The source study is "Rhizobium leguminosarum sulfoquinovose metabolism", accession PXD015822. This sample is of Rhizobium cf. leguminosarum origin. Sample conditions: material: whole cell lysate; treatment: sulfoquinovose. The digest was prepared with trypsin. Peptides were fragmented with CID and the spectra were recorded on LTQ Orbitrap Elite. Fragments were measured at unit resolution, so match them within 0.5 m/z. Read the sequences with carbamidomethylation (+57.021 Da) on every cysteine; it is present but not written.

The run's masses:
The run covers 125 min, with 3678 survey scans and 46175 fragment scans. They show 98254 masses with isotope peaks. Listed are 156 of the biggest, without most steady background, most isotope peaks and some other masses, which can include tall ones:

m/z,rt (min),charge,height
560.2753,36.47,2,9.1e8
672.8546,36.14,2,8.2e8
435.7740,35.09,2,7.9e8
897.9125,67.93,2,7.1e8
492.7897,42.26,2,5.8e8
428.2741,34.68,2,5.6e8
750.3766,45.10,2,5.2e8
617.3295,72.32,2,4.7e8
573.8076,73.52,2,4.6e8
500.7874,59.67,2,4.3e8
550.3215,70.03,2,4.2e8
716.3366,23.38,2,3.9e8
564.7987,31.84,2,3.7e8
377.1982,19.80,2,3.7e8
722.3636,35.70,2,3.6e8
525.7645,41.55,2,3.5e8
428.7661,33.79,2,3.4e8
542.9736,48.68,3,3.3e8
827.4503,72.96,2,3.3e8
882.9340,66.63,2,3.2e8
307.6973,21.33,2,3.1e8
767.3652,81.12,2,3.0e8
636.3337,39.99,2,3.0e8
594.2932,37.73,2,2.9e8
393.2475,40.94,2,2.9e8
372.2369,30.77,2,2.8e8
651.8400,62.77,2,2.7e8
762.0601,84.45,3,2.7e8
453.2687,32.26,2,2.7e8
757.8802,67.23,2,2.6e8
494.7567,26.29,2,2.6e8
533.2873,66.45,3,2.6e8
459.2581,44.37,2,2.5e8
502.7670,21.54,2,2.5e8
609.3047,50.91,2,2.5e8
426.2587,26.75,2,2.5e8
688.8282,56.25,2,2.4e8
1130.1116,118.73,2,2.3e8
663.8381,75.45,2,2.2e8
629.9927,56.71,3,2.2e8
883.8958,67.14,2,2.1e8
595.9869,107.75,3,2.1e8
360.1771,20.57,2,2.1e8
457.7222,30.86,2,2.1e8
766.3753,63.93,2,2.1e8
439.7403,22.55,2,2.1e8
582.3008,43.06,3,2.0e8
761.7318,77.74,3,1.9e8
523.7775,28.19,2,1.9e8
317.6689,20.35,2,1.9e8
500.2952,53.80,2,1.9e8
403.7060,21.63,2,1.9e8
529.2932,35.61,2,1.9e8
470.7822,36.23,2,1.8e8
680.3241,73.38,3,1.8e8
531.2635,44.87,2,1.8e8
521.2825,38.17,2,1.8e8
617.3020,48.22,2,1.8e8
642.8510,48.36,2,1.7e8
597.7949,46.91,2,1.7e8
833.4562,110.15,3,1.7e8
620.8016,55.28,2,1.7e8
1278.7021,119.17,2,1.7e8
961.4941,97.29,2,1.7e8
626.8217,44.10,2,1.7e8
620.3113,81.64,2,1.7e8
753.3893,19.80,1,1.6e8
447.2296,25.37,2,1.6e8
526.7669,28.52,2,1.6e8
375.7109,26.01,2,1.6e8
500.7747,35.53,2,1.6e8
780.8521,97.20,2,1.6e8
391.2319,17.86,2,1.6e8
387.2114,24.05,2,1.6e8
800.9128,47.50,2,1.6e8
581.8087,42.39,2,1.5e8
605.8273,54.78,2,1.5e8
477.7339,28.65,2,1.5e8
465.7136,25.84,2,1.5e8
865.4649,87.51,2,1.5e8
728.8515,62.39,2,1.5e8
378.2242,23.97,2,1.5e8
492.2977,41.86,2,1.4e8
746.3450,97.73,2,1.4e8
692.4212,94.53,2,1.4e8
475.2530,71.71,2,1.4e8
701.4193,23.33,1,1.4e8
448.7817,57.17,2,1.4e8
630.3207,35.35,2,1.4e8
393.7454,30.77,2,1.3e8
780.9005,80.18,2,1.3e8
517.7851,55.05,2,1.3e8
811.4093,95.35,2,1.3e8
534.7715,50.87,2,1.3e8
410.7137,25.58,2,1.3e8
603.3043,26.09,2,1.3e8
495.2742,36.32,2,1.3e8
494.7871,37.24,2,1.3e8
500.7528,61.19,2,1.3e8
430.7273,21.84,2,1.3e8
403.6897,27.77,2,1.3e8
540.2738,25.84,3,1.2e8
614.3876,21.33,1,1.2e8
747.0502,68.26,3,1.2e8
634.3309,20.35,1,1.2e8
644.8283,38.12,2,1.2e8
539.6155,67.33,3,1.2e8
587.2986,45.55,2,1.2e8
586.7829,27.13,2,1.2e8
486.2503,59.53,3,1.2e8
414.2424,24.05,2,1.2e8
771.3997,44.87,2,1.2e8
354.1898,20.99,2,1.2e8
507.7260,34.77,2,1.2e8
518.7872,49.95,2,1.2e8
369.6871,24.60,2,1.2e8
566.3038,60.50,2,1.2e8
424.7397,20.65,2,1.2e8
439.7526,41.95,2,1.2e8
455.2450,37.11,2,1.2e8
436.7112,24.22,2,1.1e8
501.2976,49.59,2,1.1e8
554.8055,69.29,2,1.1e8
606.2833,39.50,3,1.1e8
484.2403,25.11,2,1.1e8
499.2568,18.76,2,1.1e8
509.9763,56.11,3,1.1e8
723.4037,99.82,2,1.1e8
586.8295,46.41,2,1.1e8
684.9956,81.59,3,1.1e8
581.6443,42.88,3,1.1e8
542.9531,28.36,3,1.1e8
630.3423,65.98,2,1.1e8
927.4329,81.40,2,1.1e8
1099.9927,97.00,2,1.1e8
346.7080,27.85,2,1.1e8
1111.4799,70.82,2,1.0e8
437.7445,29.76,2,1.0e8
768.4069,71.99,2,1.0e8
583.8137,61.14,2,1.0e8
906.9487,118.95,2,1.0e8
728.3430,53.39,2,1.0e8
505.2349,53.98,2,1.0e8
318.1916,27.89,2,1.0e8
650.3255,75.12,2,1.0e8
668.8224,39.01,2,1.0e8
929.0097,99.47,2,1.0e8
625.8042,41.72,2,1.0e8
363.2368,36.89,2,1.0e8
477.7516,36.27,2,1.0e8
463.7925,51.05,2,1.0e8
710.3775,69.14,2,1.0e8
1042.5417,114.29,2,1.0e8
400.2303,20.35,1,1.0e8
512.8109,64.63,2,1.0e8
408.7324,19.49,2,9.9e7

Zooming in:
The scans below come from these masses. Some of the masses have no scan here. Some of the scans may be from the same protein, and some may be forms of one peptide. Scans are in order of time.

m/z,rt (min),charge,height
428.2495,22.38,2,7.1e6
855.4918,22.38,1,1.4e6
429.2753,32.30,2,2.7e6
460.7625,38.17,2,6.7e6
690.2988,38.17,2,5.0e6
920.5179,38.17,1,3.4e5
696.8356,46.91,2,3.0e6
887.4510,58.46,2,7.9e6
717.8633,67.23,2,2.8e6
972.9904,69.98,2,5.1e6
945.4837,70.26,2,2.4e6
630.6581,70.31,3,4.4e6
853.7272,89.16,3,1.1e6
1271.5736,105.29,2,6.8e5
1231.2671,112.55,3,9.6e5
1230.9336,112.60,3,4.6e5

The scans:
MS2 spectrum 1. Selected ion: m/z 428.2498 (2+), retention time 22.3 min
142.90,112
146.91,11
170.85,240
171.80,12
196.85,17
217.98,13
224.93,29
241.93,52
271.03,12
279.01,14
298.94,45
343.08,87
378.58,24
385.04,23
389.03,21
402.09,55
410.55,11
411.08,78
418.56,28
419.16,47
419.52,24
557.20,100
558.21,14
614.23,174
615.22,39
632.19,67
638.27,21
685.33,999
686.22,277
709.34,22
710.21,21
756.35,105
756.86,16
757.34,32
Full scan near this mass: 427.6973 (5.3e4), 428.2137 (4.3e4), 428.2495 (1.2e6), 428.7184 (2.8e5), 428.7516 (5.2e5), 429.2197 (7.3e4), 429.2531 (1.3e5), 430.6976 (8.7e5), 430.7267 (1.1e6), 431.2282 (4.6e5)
Peaks accounted for: 557.20 -> y5; 614.23 -> y6 +G; 685.33 -> y7 +A; 343.08 -> y7^2; 756.35 -> y8 +A; 378.58 -> y8^2; 170.85 -> b2 +VA; 241.93 -> b3 +A; 298.94 -> b4 +G; 638.27 -> b7 +PEI; 709.34 -> b8 +A; 142.90 -> a2; 419.16 -> precursor-H2O^2; 558.21 -> y5 13C; 615.22 -> y6 13C; 686.22 -> y7 13C
Match: VAAGPEIAK, probability 99%

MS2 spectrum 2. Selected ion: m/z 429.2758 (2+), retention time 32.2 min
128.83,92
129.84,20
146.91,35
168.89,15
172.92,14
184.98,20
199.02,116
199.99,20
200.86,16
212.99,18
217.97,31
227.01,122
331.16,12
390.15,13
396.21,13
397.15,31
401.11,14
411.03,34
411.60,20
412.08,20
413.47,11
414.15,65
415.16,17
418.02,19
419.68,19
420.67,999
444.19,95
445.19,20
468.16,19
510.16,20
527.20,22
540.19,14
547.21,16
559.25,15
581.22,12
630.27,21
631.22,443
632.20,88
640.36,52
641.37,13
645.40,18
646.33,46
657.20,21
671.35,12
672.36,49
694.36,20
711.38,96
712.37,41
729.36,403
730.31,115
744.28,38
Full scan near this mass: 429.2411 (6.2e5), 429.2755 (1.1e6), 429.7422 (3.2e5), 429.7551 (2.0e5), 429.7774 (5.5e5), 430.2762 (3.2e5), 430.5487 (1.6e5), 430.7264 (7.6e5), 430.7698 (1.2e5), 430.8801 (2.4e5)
Peaks accounted for: 146.91 -> y1 +K; 217.97 -> y2 +A; 444.19 -> y4 +IL; 672.36 -> y6 +LD; 729.36 -> y7 +G; 414.15 -> b4; 527.20 -> b5 +I; 640.36 -> b6 +L; 711.38 -> b7 +A; 397.15 -> b4-NH3; 510.16 -> b5-NH3; 694.36 -> b7-NH3; 199.02 -> b4-NH3^2 or b4-H2O^2; 420.67 -> precursor-H2O^2; 415.16 -> b4 13C; 445.19 -> y4 13C; 641.37 -> b6 13C; 730.31 -> y7 13C
Match: KGLDILAK, probability 99%

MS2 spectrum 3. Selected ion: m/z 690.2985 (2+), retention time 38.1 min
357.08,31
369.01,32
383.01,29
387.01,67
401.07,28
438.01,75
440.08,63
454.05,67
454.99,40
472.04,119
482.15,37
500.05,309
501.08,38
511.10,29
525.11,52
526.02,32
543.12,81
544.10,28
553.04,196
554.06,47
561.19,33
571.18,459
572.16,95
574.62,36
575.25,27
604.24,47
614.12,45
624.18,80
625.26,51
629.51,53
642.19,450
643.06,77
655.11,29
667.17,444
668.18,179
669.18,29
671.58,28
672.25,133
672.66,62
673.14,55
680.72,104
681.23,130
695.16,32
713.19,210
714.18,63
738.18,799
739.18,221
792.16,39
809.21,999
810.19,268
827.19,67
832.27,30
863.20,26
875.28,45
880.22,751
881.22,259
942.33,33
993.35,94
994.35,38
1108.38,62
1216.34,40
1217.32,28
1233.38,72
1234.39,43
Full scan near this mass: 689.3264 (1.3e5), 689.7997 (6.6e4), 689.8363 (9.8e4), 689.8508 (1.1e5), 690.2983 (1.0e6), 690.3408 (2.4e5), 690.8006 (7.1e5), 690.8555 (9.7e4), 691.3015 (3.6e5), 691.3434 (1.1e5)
Peaks accounted for: 438.01 -> y3 +CMK; 553.04 -> y4 +D; 667.17 -> y5 +N; 738.18 -> y6 +A; 809.21 -> y7 +A; 880.22 -> y8 +A; 993.35 -> y9 +L; 1108.38 -> y10 +D; 604.24 -> y11^2 +V; 387.01 -> b4; 500.05 -> b5 +L; 571.18 -> b6 +A; 642.19 -> b7 +A; 713.19 -> b8 +A; 827.19 -> b9 +N; 942.33 -> b10 +D; 1233.38 -> b12 +CM; 792.16 -> y7-NH3; 863.20 -> y8-NH3; 369.01 -> b4-H2O; 482.15 -> b5-H2O; 624.18 -> b7-H2O; 695.16 -> b8-H2O; 1216.34 -> b12-NH3; 472.04 -> a5; 543.12 -> a6; 681.23 -> precursor-H2O^2; 501.08 -> b5 13C; 554.06 -> y4 13C; 572.16 -> b6 13C; 643.06 -> b7 13C; 668.18 -> y5 13C; 714.18 -> b8 13C; 739.18 -> y6 13C; 810.19 -> y7 13C; 881.22 -> y8 13C; 994.35 -> y9 13C; 1217.32 -> b12-NH3 13C; 1234.39 -> b12 13C
Match: GDVDLAAANDCMK, probability 99%

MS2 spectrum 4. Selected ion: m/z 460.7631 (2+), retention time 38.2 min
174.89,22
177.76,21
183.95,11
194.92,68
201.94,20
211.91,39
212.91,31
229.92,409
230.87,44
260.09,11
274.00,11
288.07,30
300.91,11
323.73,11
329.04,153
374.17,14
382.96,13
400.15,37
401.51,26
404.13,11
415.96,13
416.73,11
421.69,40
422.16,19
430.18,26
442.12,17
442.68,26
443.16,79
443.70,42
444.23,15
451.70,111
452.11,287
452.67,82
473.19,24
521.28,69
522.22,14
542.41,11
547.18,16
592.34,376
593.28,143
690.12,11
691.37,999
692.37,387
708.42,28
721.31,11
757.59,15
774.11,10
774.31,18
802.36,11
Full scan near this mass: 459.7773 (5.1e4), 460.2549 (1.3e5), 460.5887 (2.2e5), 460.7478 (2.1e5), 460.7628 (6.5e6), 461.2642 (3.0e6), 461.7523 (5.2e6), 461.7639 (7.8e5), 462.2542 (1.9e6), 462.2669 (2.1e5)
Peaks accounted for: 521.28 -> y4; 592.34 -> y5 +A; 691.37 -> y6 +V; 229.92 -> b2 +TQ; 329.04 -> b3 +V; 400.15 -> b4 +A; 211.91 -> b2-H2O; 451.70 -> precursor-H2O^2; 522.22 -> y4 13C; 593.28 -> y5 13C; 692.37 -> y6 13C
Match: TQVAFNLK, probability 99%

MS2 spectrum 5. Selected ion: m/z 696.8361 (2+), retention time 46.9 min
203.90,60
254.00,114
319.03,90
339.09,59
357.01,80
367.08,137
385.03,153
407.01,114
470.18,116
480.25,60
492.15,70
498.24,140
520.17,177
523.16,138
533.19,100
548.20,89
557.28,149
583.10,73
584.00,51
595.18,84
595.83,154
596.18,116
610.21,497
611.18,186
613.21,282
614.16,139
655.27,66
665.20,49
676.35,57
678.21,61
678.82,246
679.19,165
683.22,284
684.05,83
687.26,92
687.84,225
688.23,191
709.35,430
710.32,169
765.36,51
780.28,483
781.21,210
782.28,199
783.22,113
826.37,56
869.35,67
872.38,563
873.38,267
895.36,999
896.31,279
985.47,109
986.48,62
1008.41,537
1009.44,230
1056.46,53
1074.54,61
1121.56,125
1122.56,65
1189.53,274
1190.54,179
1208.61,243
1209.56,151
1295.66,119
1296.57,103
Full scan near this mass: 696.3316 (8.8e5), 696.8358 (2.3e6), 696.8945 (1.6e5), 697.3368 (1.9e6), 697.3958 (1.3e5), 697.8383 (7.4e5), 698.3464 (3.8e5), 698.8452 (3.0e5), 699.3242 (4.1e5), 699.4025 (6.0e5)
Peaks accounted for: 319.03 -> y3 +DGK; 533.19 -> y5 +TI; 780.28 -> y7 +SC; 895.36 -> y8 +D; 1008.41 -> y9 +L; 1121.56 -> y10 +L; 1208.61 -> y11 +S; 1295.66 -> y12 +S; 385.03 -> b4; 498.24 -> b5 +L; 613.21 -> b6 +D; 1074.54 -> b10; 1189.53 -> b11 +D; 676.35 -> y6-NH3; 254.00 -> b3-H2O; 367.08 -> b4-H2O; 480.25 -> b5-H2O; 595.18 -> b6-H2O; 1056.46 -> b10-H2O; 470.18 -> a5; 687.84 -> precursor-H2O^2; 614.16 -> b6 13C; 781.21 -> y7 13C; 896.31 -> y8 13C; 1009.44 -> y9 13C; 1122.56 -> y10 13C; 1209.56 -> y11 13C; 1296.57 -> y12 13C
Match: PSSLLDSCTIDGK, probability 99%

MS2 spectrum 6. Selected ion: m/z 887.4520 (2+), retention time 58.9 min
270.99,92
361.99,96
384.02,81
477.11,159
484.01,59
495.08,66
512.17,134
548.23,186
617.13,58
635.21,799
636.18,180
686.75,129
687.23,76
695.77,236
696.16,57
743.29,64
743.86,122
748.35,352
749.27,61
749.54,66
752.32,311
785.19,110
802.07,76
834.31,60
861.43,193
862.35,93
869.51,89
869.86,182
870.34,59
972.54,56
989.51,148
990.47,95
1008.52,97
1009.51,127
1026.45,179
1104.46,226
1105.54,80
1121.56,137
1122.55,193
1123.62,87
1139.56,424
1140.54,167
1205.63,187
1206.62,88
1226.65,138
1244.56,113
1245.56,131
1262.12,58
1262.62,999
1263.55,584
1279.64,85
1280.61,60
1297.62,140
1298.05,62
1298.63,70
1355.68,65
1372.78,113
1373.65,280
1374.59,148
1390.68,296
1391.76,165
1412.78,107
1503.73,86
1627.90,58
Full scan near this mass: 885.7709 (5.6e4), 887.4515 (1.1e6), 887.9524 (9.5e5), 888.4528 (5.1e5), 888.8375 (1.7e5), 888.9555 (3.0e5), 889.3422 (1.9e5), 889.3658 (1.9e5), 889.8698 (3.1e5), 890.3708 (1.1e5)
Peaks accounted for: 477.11 -> y4; 548.23 -> y5 +A; 635.21 -> y6 +S; 748.35 -> y7 +L; 861.43 -> y8 +L; 989.51 -> y9 +Q; 1104.46 -> y10 +D; 1205.63 -> y11 +T; 1262.62 -> y12 +G; 1390.68 -> y13 +Q; 695.77 -> y13^2; 1503.73 -> y14 +I; 752.32 -> y14^2; 802.07 -> y15^2 +V; 270.99 -> b3 +GNV; 512.17 -> b5 +IQ; 785.19 -> b8 +GTD; 1026.45 -> b10 +QL; 1139.56 -> b11 +L; 1226.65 -> b12 +S; 1297.62 -> b13 +A; 1412.78 -> b14 +D; 1627.90 -> b16 +SQ; 617.13 -> y6-H2O; 972.54 -> y9-NH3; 1244.56 -> y12-H2O; 1245.56 -> y12-NH3; 1373.65 -> y13-NH3; 686.75 -> y13-H2O^2; 743.29 -> y14-H2O^2; 1008.52 -> b10-H2O; 1009.51 -> b10-NH3; 1121.56 -> b11-H2O; 1122.55 -> b11-NH3; 1279.64 -> b13-H2O; 636.18 -> y6 13C; 749.27 -> y7 13C; 862.35 -> y8 13C; 990.47 -> y9 13C; 1105.54 -> y10 13C; 1123.62 -> b11-NH3 13C; 1140.54 -> b11 13C; 1206.62 -> y11 13C; 1263.55 -> y12 13C; 1374.59 -> y13-NH3 13C; 1391.76 -> y13 13C
Match: GNVIQGTDQLLSADSQK, probability 99%

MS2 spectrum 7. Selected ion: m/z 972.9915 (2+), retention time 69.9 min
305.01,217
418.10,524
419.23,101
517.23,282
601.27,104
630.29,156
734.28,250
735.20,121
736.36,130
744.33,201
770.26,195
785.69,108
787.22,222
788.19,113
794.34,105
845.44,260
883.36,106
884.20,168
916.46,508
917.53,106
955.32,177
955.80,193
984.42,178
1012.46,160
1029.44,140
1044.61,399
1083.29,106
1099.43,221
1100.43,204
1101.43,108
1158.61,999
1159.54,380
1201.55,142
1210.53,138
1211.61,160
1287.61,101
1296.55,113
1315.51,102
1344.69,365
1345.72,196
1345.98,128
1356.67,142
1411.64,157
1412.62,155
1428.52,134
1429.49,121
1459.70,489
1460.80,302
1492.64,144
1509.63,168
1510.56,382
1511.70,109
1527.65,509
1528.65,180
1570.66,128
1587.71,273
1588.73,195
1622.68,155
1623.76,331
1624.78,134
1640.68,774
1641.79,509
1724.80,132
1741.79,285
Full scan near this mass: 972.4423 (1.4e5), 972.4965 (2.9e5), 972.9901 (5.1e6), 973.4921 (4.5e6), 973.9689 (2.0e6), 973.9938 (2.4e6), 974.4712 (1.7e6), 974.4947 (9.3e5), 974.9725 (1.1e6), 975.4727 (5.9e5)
Peaks accounted for: 305.01 -> y3 +TGK; 418.10 -> y4 +I; 517.23 -> y5 +V; 630.29 -> y6 +L; 744.33 -> y7 +N; 845.44 -> y8 +T; 916.46 -> y9 +A; 1044.61 -> y10 +Q; 1158.61 -> y11 +N; 1344.69 -> y12 +W; 1459.70 -> y13 +D; 1587.71 -> y14 +Q; 794.34 -> y14^2; 601.27 -> b6; 787.22 -> b7 +W; 1029.44 -> b9 +NQ; 1100.43 -> b10 +A; 1201.55 -> b11 +T; 1315.51 -> b12 +N; 1428.52 -> b13 +L; 1527.65 -> b14 +V; 1640.68 -> b15 +I; 1741.79 -> b16 +T; 770.26 -> b7-NH3; 883.36 -> b8-H2O; 884.20 -> b8-NH3; 1083.29 -> b10-NH3; 1411.64 -> b13-NH3; 1509.63 -> b14-H2O; 1622.68 -> b15-H2O; 1724.80 -> b16-NH3; 419.23 -> y4 13C; 788.19 -> b7 13C; 917.53 -> y9 13C; 1101.43 -> b10 13C; 1159.54 -> y11 13C; 1345.72 -> y12 13C; 1412.62 -> b13-NH3 13C; 1429.49 -> b13 13C; 1460.80 -> y13 13C; 1528.65 -> b14 13C; 1588.73 -> y14 13C; 1641.79 -> b15 13C
Match: GSNVQDWNQATNLVITGK, probability 99%

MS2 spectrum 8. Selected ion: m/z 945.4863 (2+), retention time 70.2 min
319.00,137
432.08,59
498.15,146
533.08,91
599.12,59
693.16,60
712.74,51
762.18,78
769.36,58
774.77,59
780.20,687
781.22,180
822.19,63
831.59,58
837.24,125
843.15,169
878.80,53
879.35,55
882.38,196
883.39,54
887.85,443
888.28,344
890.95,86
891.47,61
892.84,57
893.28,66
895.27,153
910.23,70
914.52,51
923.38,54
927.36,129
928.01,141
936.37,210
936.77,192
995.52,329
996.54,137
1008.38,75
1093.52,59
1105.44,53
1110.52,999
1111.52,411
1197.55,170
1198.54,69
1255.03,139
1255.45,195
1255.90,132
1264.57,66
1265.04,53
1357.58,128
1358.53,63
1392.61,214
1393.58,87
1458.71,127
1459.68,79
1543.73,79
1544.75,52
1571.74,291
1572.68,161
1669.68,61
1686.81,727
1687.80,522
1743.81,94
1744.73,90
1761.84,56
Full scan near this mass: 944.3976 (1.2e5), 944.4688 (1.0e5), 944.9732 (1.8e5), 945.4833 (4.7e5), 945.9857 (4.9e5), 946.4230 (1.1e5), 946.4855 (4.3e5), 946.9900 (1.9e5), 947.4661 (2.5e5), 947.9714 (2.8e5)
Compared with scan 5, the neutral mass is about 497.30 Da heavier. Recurring here: that scan's y3, y5, y7, y8 and y9. Moved by the same mass: scan 5's b4 to 882.38 (b8 here), b5 to 995.52 (b9 here), b6 to 1110.52 (b10 here), b10 to 1571.74 (b14 here), b11 to 1686.81 (b15 here).
Peaks accounted for: 319.00 -> y3 +DGK; 432.08 -> y4 +I; 533.08 -> y5 +T; 693.16 -> y6 +C; 780.20 -> y7 +S; 895.27 -> y8 +D; 1008.38 -> y9 +L; 1392.61 -> y13; 774.77 -> y14^2 +R; 831.59 -> y15^2 +I; 887.85 -> y16^2 +I; 498.15 -> b4; 769.36 -> b7 +PSS; 882.38 -> b8 +L; 995.52 -> b9 +L; 1110.52 -> b10 +D; 1197.55 -> b11 +S; 1357.58 -> b12 +C; 1458.71 -> b13 +T; 1571.74 -> b14 +I; 1686.81 -> b15 +D; 1743.81 -> b16 +G; 762.18 -> y7-H2O; 1093.52 -> b10-NH3; 1669.68 -> b15-NH3; 1543.73 -> a14; 936.37 -> precursor-H2O^2; 781.22 -> y7 13C; 883.39 -> b8 13C; 996.54 -> b9 13C; 1111.52 -> b10 13C; 1198.54 -> b11 13C; 1358.53 -> b12 13C; 1393.58 -> y13 13C; 1459.68 -> b13 13C; 1572.68 -> b14 13C; 1687.80 -> b15 13C; 1744.73 -> b16 13C
Match: DIIRPSSLLDSCTIDGK, probability 99%

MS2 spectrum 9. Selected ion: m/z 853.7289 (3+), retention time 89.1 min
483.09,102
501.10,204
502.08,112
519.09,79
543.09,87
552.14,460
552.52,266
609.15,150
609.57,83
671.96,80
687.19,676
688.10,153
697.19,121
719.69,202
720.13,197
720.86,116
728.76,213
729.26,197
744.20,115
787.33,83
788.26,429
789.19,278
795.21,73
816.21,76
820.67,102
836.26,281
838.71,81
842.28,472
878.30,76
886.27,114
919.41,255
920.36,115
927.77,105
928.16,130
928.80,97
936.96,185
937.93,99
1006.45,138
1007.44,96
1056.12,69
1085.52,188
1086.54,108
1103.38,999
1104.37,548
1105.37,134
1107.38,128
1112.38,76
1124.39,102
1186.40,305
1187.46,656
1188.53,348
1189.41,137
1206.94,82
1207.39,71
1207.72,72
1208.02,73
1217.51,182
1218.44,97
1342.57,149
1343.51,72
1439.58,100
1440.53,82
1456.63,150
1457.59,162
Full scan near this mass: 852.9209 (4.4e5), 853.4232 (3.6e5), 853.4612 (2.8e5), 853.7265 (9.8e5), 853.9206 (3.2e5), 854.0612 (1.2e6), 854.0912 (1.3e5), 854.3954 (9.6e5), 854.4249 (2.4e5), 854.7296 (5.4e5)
Peaks accounted for: 687.19 -> y6; 788.26 -> y7 +T; 919.41 -> y8 +M; 1006.45 -> y9 +S; 1103.38 -> y10 +P; 552.14 -> y10^2; 1217.51 -> y11 +N; 609.15 -> y11^2; 501.10 -> b4; 1124.39 -> b9; 1342.57 -> b11 +FA; 671.96 -> b11^2; 1456.63 -> b12 +N; 728.76 -> b12^2; 820.67 -> b14^2 +PS; 886.27 -> b15^2 +M; 936.96 -> b16^2 +T; 483.09 -> b4-H2O; 1439.58 -> b12-NH3; 719.69 -> b12-H2O^2; 1107.38 -> b19^2 or b9-NH3; 1206.94 -> b21^2 or y21-H2O^2; 688.10 -> y6 13C; 789.19 -> y7 13C; 920.36 -> y8 13C; 1007.44 -> y9 13C; 1104.37 -> y10 13C; 1218.44 -> y11 13C; 1343.51 -> b11 13C; 1440.53 -> b12-NH3 13C; 1457.59 -> b12 13C
Match: QKEDLFSEFFANPSMTPEDAQK, probability 90%

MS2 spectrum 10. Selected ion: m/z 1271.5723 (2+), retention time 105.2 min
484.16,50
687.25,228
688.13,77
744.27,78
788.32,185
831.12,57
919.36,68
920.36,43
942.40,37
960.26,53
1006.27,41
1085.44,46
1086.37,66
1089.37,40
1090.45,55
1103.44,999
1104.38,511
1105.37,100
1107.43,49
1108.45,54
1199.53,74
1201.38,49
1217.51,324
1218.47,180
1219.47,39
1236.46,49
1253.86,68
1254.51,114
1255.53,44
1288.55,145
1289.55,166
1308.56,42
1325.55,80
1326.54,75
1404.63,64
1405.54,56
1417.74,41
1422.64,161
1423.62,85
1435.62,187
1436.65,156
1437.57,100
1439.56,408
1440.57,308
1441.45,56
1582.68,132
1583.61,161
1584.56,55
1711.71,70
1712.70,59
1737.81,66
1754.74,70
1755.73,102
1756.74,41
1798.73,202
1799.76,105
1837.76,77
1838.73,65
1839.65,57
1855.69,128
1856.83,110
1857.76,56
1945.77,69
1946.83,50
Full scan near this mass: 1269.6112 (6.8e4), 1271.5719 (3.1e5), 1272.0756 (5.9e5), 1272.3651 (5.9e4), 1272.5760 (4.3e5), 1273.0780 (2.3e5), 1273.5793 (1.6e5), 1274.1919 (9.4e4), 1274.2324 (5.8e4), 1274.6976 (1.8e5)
Compared with scan 9, the neutral mass is about 17.03 Da lighter. Shared peaks include that scan's y6, y7, y8, y9, y10 and y11. Shifted by that mass: that scan's b4 to 484.16, b9 to 1107.43, b11 to 1325.55, b12 to 1439.56.
Peaks accounted for: 687.25 -> y6; 788.32 -> y7 +T; 919.36 -> y8 +M; 1006.27 -> y9 +S; 1103.44 -> y10 +P; 1217.51 -> y11 +N; 1288.55 -> y12 +A; 1435.62 -> y13 +F; 1582.68 -> y14 +F; 1711.71 -> y15 +E; 1798.73 -> y16 +S; 1945.77 -> y17 +F; 484.16 -> b4; 744.27 -> b6 +LF; 960.26 -> b8 +SE; 1107.43 -> b9 +F; 1254.51 -> b10 +F; 1325.55 -> b11 +A; 1439.56 -> b12 +N; 1754.74 -> b15 +PSM; 1855.69 -> b16 +T; 1085.44 -> y10-H2O; 1086.37 -> y10-NH3; 1199.53 -> y11-H2O; 1417.74 -> y13-H2O; 942.40 -> b8-H2O; 1089.37 -> b9-H2O; 1090.45 -> b9-NH3; 1236.46 -> b10-H2O; 1308.56 -> b11-NH3; 1422.64 -> b12-NH3; 1737.81 -> b15-NH3; 1837.76 -> b16-H2O; 688.13 -> y6 13C; 920.36 -> y8 13C; 1104.38 -> y10 13C; 1218.47 -> y11 13C; 1255.53 -> b10 13C; 1326.54 -> b11 13C; 1423.62 -> b12-NH3 13C; 1436.65 -> y13 13C; 1440.57 -> b12 13C; 1583.61 -> y14 13C; 1712.70 -> y15 13C; 1799.76 -> y16 13C; 1856.83 -> b16 13C; 1946.83 -> y17 13C
Match: [-17.0265]-QKEDLFSEFFANPSMTPEDAQK, probability 99%

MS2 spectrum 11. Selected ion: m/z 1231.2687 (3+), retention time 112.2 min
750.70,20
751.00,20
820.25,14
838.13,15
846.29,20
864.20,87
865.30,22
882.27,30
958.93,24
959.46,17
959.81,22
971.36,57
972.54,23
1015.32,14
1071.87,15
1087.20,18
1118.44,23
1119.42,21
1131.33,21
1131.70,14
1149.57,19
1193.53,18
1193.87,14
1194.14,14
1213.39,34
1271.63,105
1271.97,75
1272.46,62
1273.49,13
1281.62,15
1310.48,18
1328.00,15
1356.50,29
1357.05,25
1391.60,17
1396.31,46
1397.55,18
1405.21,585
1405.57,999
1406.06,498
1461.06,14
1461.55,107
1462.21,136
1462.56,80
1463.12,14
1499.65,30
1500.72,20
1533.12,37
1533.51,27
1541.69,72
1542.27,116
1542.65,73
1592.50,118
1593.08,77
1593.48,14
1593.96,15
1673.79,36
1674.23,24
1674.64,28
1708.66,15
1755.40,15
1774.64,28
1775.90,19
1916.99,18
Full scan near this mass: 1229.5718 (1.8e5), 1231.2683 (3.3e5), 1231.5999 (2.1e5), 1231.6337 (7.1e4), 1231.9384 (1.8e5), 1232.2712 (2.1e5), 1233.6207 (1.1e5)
Peaks accounted for: 971.36 -> y8; 1118.44 -> y9 +F; 1499.65 -> y12 +AFY; 958.93 -> y17^2; 1271.63 -> y23^2; 1356.50 -> y25^2 +GL; 1405.57 -> y26^2 +P; 1462.21 -> y27^2 +L; 1542.27 -> y28^2 +C; 1592.50 -> y29^2 +T; 1673.79 -> y30^2 +Y; 882.27 -> b8; 1774.64 -> b17; 1396.31 -> y26-H2O^2; 864.20 -> b8-H2O; 1131.33 -> b11-H2O; 865.30 -> b8-H2O 13C; 972.54 -> y8 13C; 1500.72 -> y12 13C
Match: AGTDYTCLPGLGVNEIISTGGDAFYFPLLKDEEK at M+1, probability 95%

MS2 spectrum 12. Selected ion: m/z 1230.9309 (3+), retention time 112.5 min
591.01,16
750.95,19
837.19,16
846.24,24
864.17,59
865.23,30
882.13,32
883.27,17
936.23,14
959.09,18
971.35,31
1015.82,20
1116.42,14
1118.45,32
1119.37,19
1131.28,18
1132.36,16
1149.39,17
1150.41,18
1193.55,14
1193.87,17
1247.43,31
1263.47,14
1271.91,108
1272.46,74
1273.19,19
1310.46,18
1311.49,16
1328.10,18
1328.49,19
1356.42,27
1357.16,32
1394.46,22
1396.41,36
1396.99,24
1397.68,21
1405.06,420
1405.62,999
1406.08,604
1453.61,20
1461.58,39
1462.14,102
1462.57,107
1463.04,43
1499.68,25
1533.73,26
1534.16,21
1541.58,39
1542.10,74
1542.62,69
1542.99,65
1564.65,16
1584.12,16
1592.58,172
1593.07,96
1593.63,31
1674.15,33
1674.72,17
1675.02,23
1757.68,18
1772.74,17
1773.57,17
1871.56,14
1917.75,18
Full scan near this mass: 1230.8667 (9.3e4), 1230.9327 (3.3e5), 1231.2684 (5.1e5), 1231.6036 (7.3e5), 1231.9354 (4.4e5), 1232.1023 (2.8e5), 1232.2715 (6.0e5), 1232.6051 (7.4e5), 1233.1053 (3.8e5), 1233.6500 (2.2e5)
Peaks accounted for: 971.35 -> y8; 1118.45 -> y9 +F; 1499.68 -> y12 +AFY; 1271.91 -> y23^2; 1356.42 -> y25^2 +GL; 1405.62 -> y26^2 +P; 1462.14 -> y27^2 +L; 1542.10 -> y28^2 +C; 1592.58 -> y29^2 +T; 1674.15 -> y30^2 +Y; 882.13 -> b8; 864.17 -> b8-H2O; 865.23 -> b8-H2O 13C; 883.27 -> b8 13C; 1119.37 -> y9 13C
Match: AGTDYTCLPGLGVNEIISTGGDAFYFPLLKDEEK, probability 90%

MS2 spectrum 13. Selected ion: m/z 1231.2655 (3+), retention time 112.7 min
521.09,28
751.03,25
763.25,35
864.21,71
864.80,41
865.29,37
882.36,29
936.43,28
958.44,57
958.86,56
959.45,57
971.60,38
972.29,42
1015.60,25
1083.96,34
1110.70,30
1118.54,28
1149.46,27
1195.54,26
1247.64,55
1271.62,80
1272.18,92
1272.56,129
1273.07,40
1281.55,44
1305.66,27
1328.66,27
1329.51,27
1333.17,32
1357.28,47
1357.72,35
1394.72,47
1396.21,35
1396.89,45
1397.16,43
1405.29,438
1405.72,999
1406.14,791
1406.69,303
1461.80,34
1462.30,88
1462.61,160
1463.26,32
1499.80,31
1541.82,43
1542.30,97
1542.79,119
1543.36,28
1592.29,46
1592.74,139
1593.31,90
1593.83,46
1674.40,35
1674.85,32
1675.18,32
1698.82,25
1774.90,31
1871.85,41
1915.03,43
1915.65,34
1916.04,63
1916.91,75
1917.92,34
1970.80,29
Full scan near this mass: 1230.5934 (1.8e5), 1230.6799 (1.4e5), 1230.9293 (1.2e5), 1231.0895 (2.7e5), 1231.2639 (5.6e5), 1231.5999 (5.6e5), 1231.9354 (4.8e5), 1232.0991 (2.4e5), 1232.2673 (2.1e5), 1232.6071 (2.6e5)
Relative to scan 12, this peptide measures about 1.00 Da heavier. Recurring here: that scan's y8, y9, y12, y26^2, y27^2, y28^2, y29^2 and y30^2.
Peaks accounted for: 971.60 -> y8; 1118.54 -> y9 +F; 1281.55 -> y10 +Y; 1499.80 -> y12 +AF; 1015.60 -> y18^2; 1272.56 -> y23^2; 1328.66 -> y24^2 +L; 1357.28 -> y25^2 +G; 1405.72 -> y26^2 +P; 1462.61 -> y27^2 +L; 1542.30 -> y28^2 +C; 1592.74 -> y29^2 +T; 1674.40 -> y30^2 +Y; 882.36 -> b8; 1149.46 -> b11 +PGL; 1305.66 -> b13 +GV
Match: AGTDYTCLPGLGVN[+0.9840]EIISTGGDAFYFPLLKDEEK, probability 55%; AGTDYTCLPGLGVNEIISTGGDAFYFPLLKDEEK at M+1, probability 25%; other, probability 20%
The extra dalton could be deamidation or an isotope peak.

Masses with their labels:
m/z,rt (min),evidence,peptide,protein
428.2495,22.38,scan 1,VAAGPEIAK,Probable sugar-binding periplasmic protein (A0A2Z4YEB1)
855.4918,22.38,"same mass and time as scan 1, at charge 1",VAAGPEIAK,Probable sugar-binding periplasmic protein (A0A2Z4YEB1)
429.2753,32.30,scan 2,KGLDILAK,Probable sugar-binding periplasmic protein (A0A2Z4YEB1)
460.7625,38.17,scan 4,TQVAFNLK,Probable sugar-binding periplasmic protein (A0A2Z4YEB1)
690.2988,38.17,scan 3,GDVDLAAANDCMK,Probable sugar-binding periplasmic protein (A0A2Z4YEB1)
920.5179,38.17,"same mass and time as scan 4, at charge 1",TQVAFNLK,Probable sugar-binding periplasmic protein (A0A2Z4YEB1)
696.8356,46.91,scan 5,PSSLLDSCTIDGK,Probable sugar-binding periplasmic protein (A0A2Z4YEB1)
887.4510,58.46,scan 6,GNVIQGTDQLLSADSQK,Probable sugar-binding periplasmic protein (A0A2Z4YEB1)
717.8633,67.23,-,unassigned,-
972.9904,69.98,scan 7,GSNVQDWNQATNLVITGK,Probable sugar-binding periplasmic protein (A0A2Z4YEB1)
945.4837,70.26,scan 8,DIIRPSSLLDSCTIDGK,Probable sugar-binding periplasmic protein (A0A2Z4YEB1)
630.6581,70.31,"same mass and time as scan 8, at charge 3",DIIRPSSLLDSCTIDGK,Probable sugar-binding periplasmic protein (A0A2Z4YEB1)
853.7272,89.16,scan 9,QKEDLFSEFFANPSMTPEDAQK,Probable sugar-binding periplasmic protein (A0A2Z4YEB1)
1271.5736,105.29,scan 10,[-17.0265]-QKEDLFSEFFANPSMTPEDAQK,Probable sugar-binding periplasmic protein (A0A2Z4YEB1)
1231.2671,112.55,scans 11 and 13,AGTDYTCLPGLGVNEIISTGGDAFYFPLLKDEEK at M+1,Probable sugar-binding periplasmic protein (A0A2Z4YEB1)
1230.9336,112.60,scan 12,AGTDYTCLPGLGVNEIISTGGDAFYFPLLKDEEK,Probable sugar-binding periplasmic protein (A0A2Z4YEB1)

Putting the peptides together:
- Scans 1, 2, 3, 4, 5, 6, 7, 8, 9, 10, 11 and 12: 10 peptides of Probable sugar-binding periplasmic protein (DLJ82_0969, A0A2Z4YEB1, Rhizobium leguminosarum). These scans cover residues 115-131, 218-226, 240-257, 278-311, 327-334 and 342-401 of its 411 residues. Scan 13 may belong here too.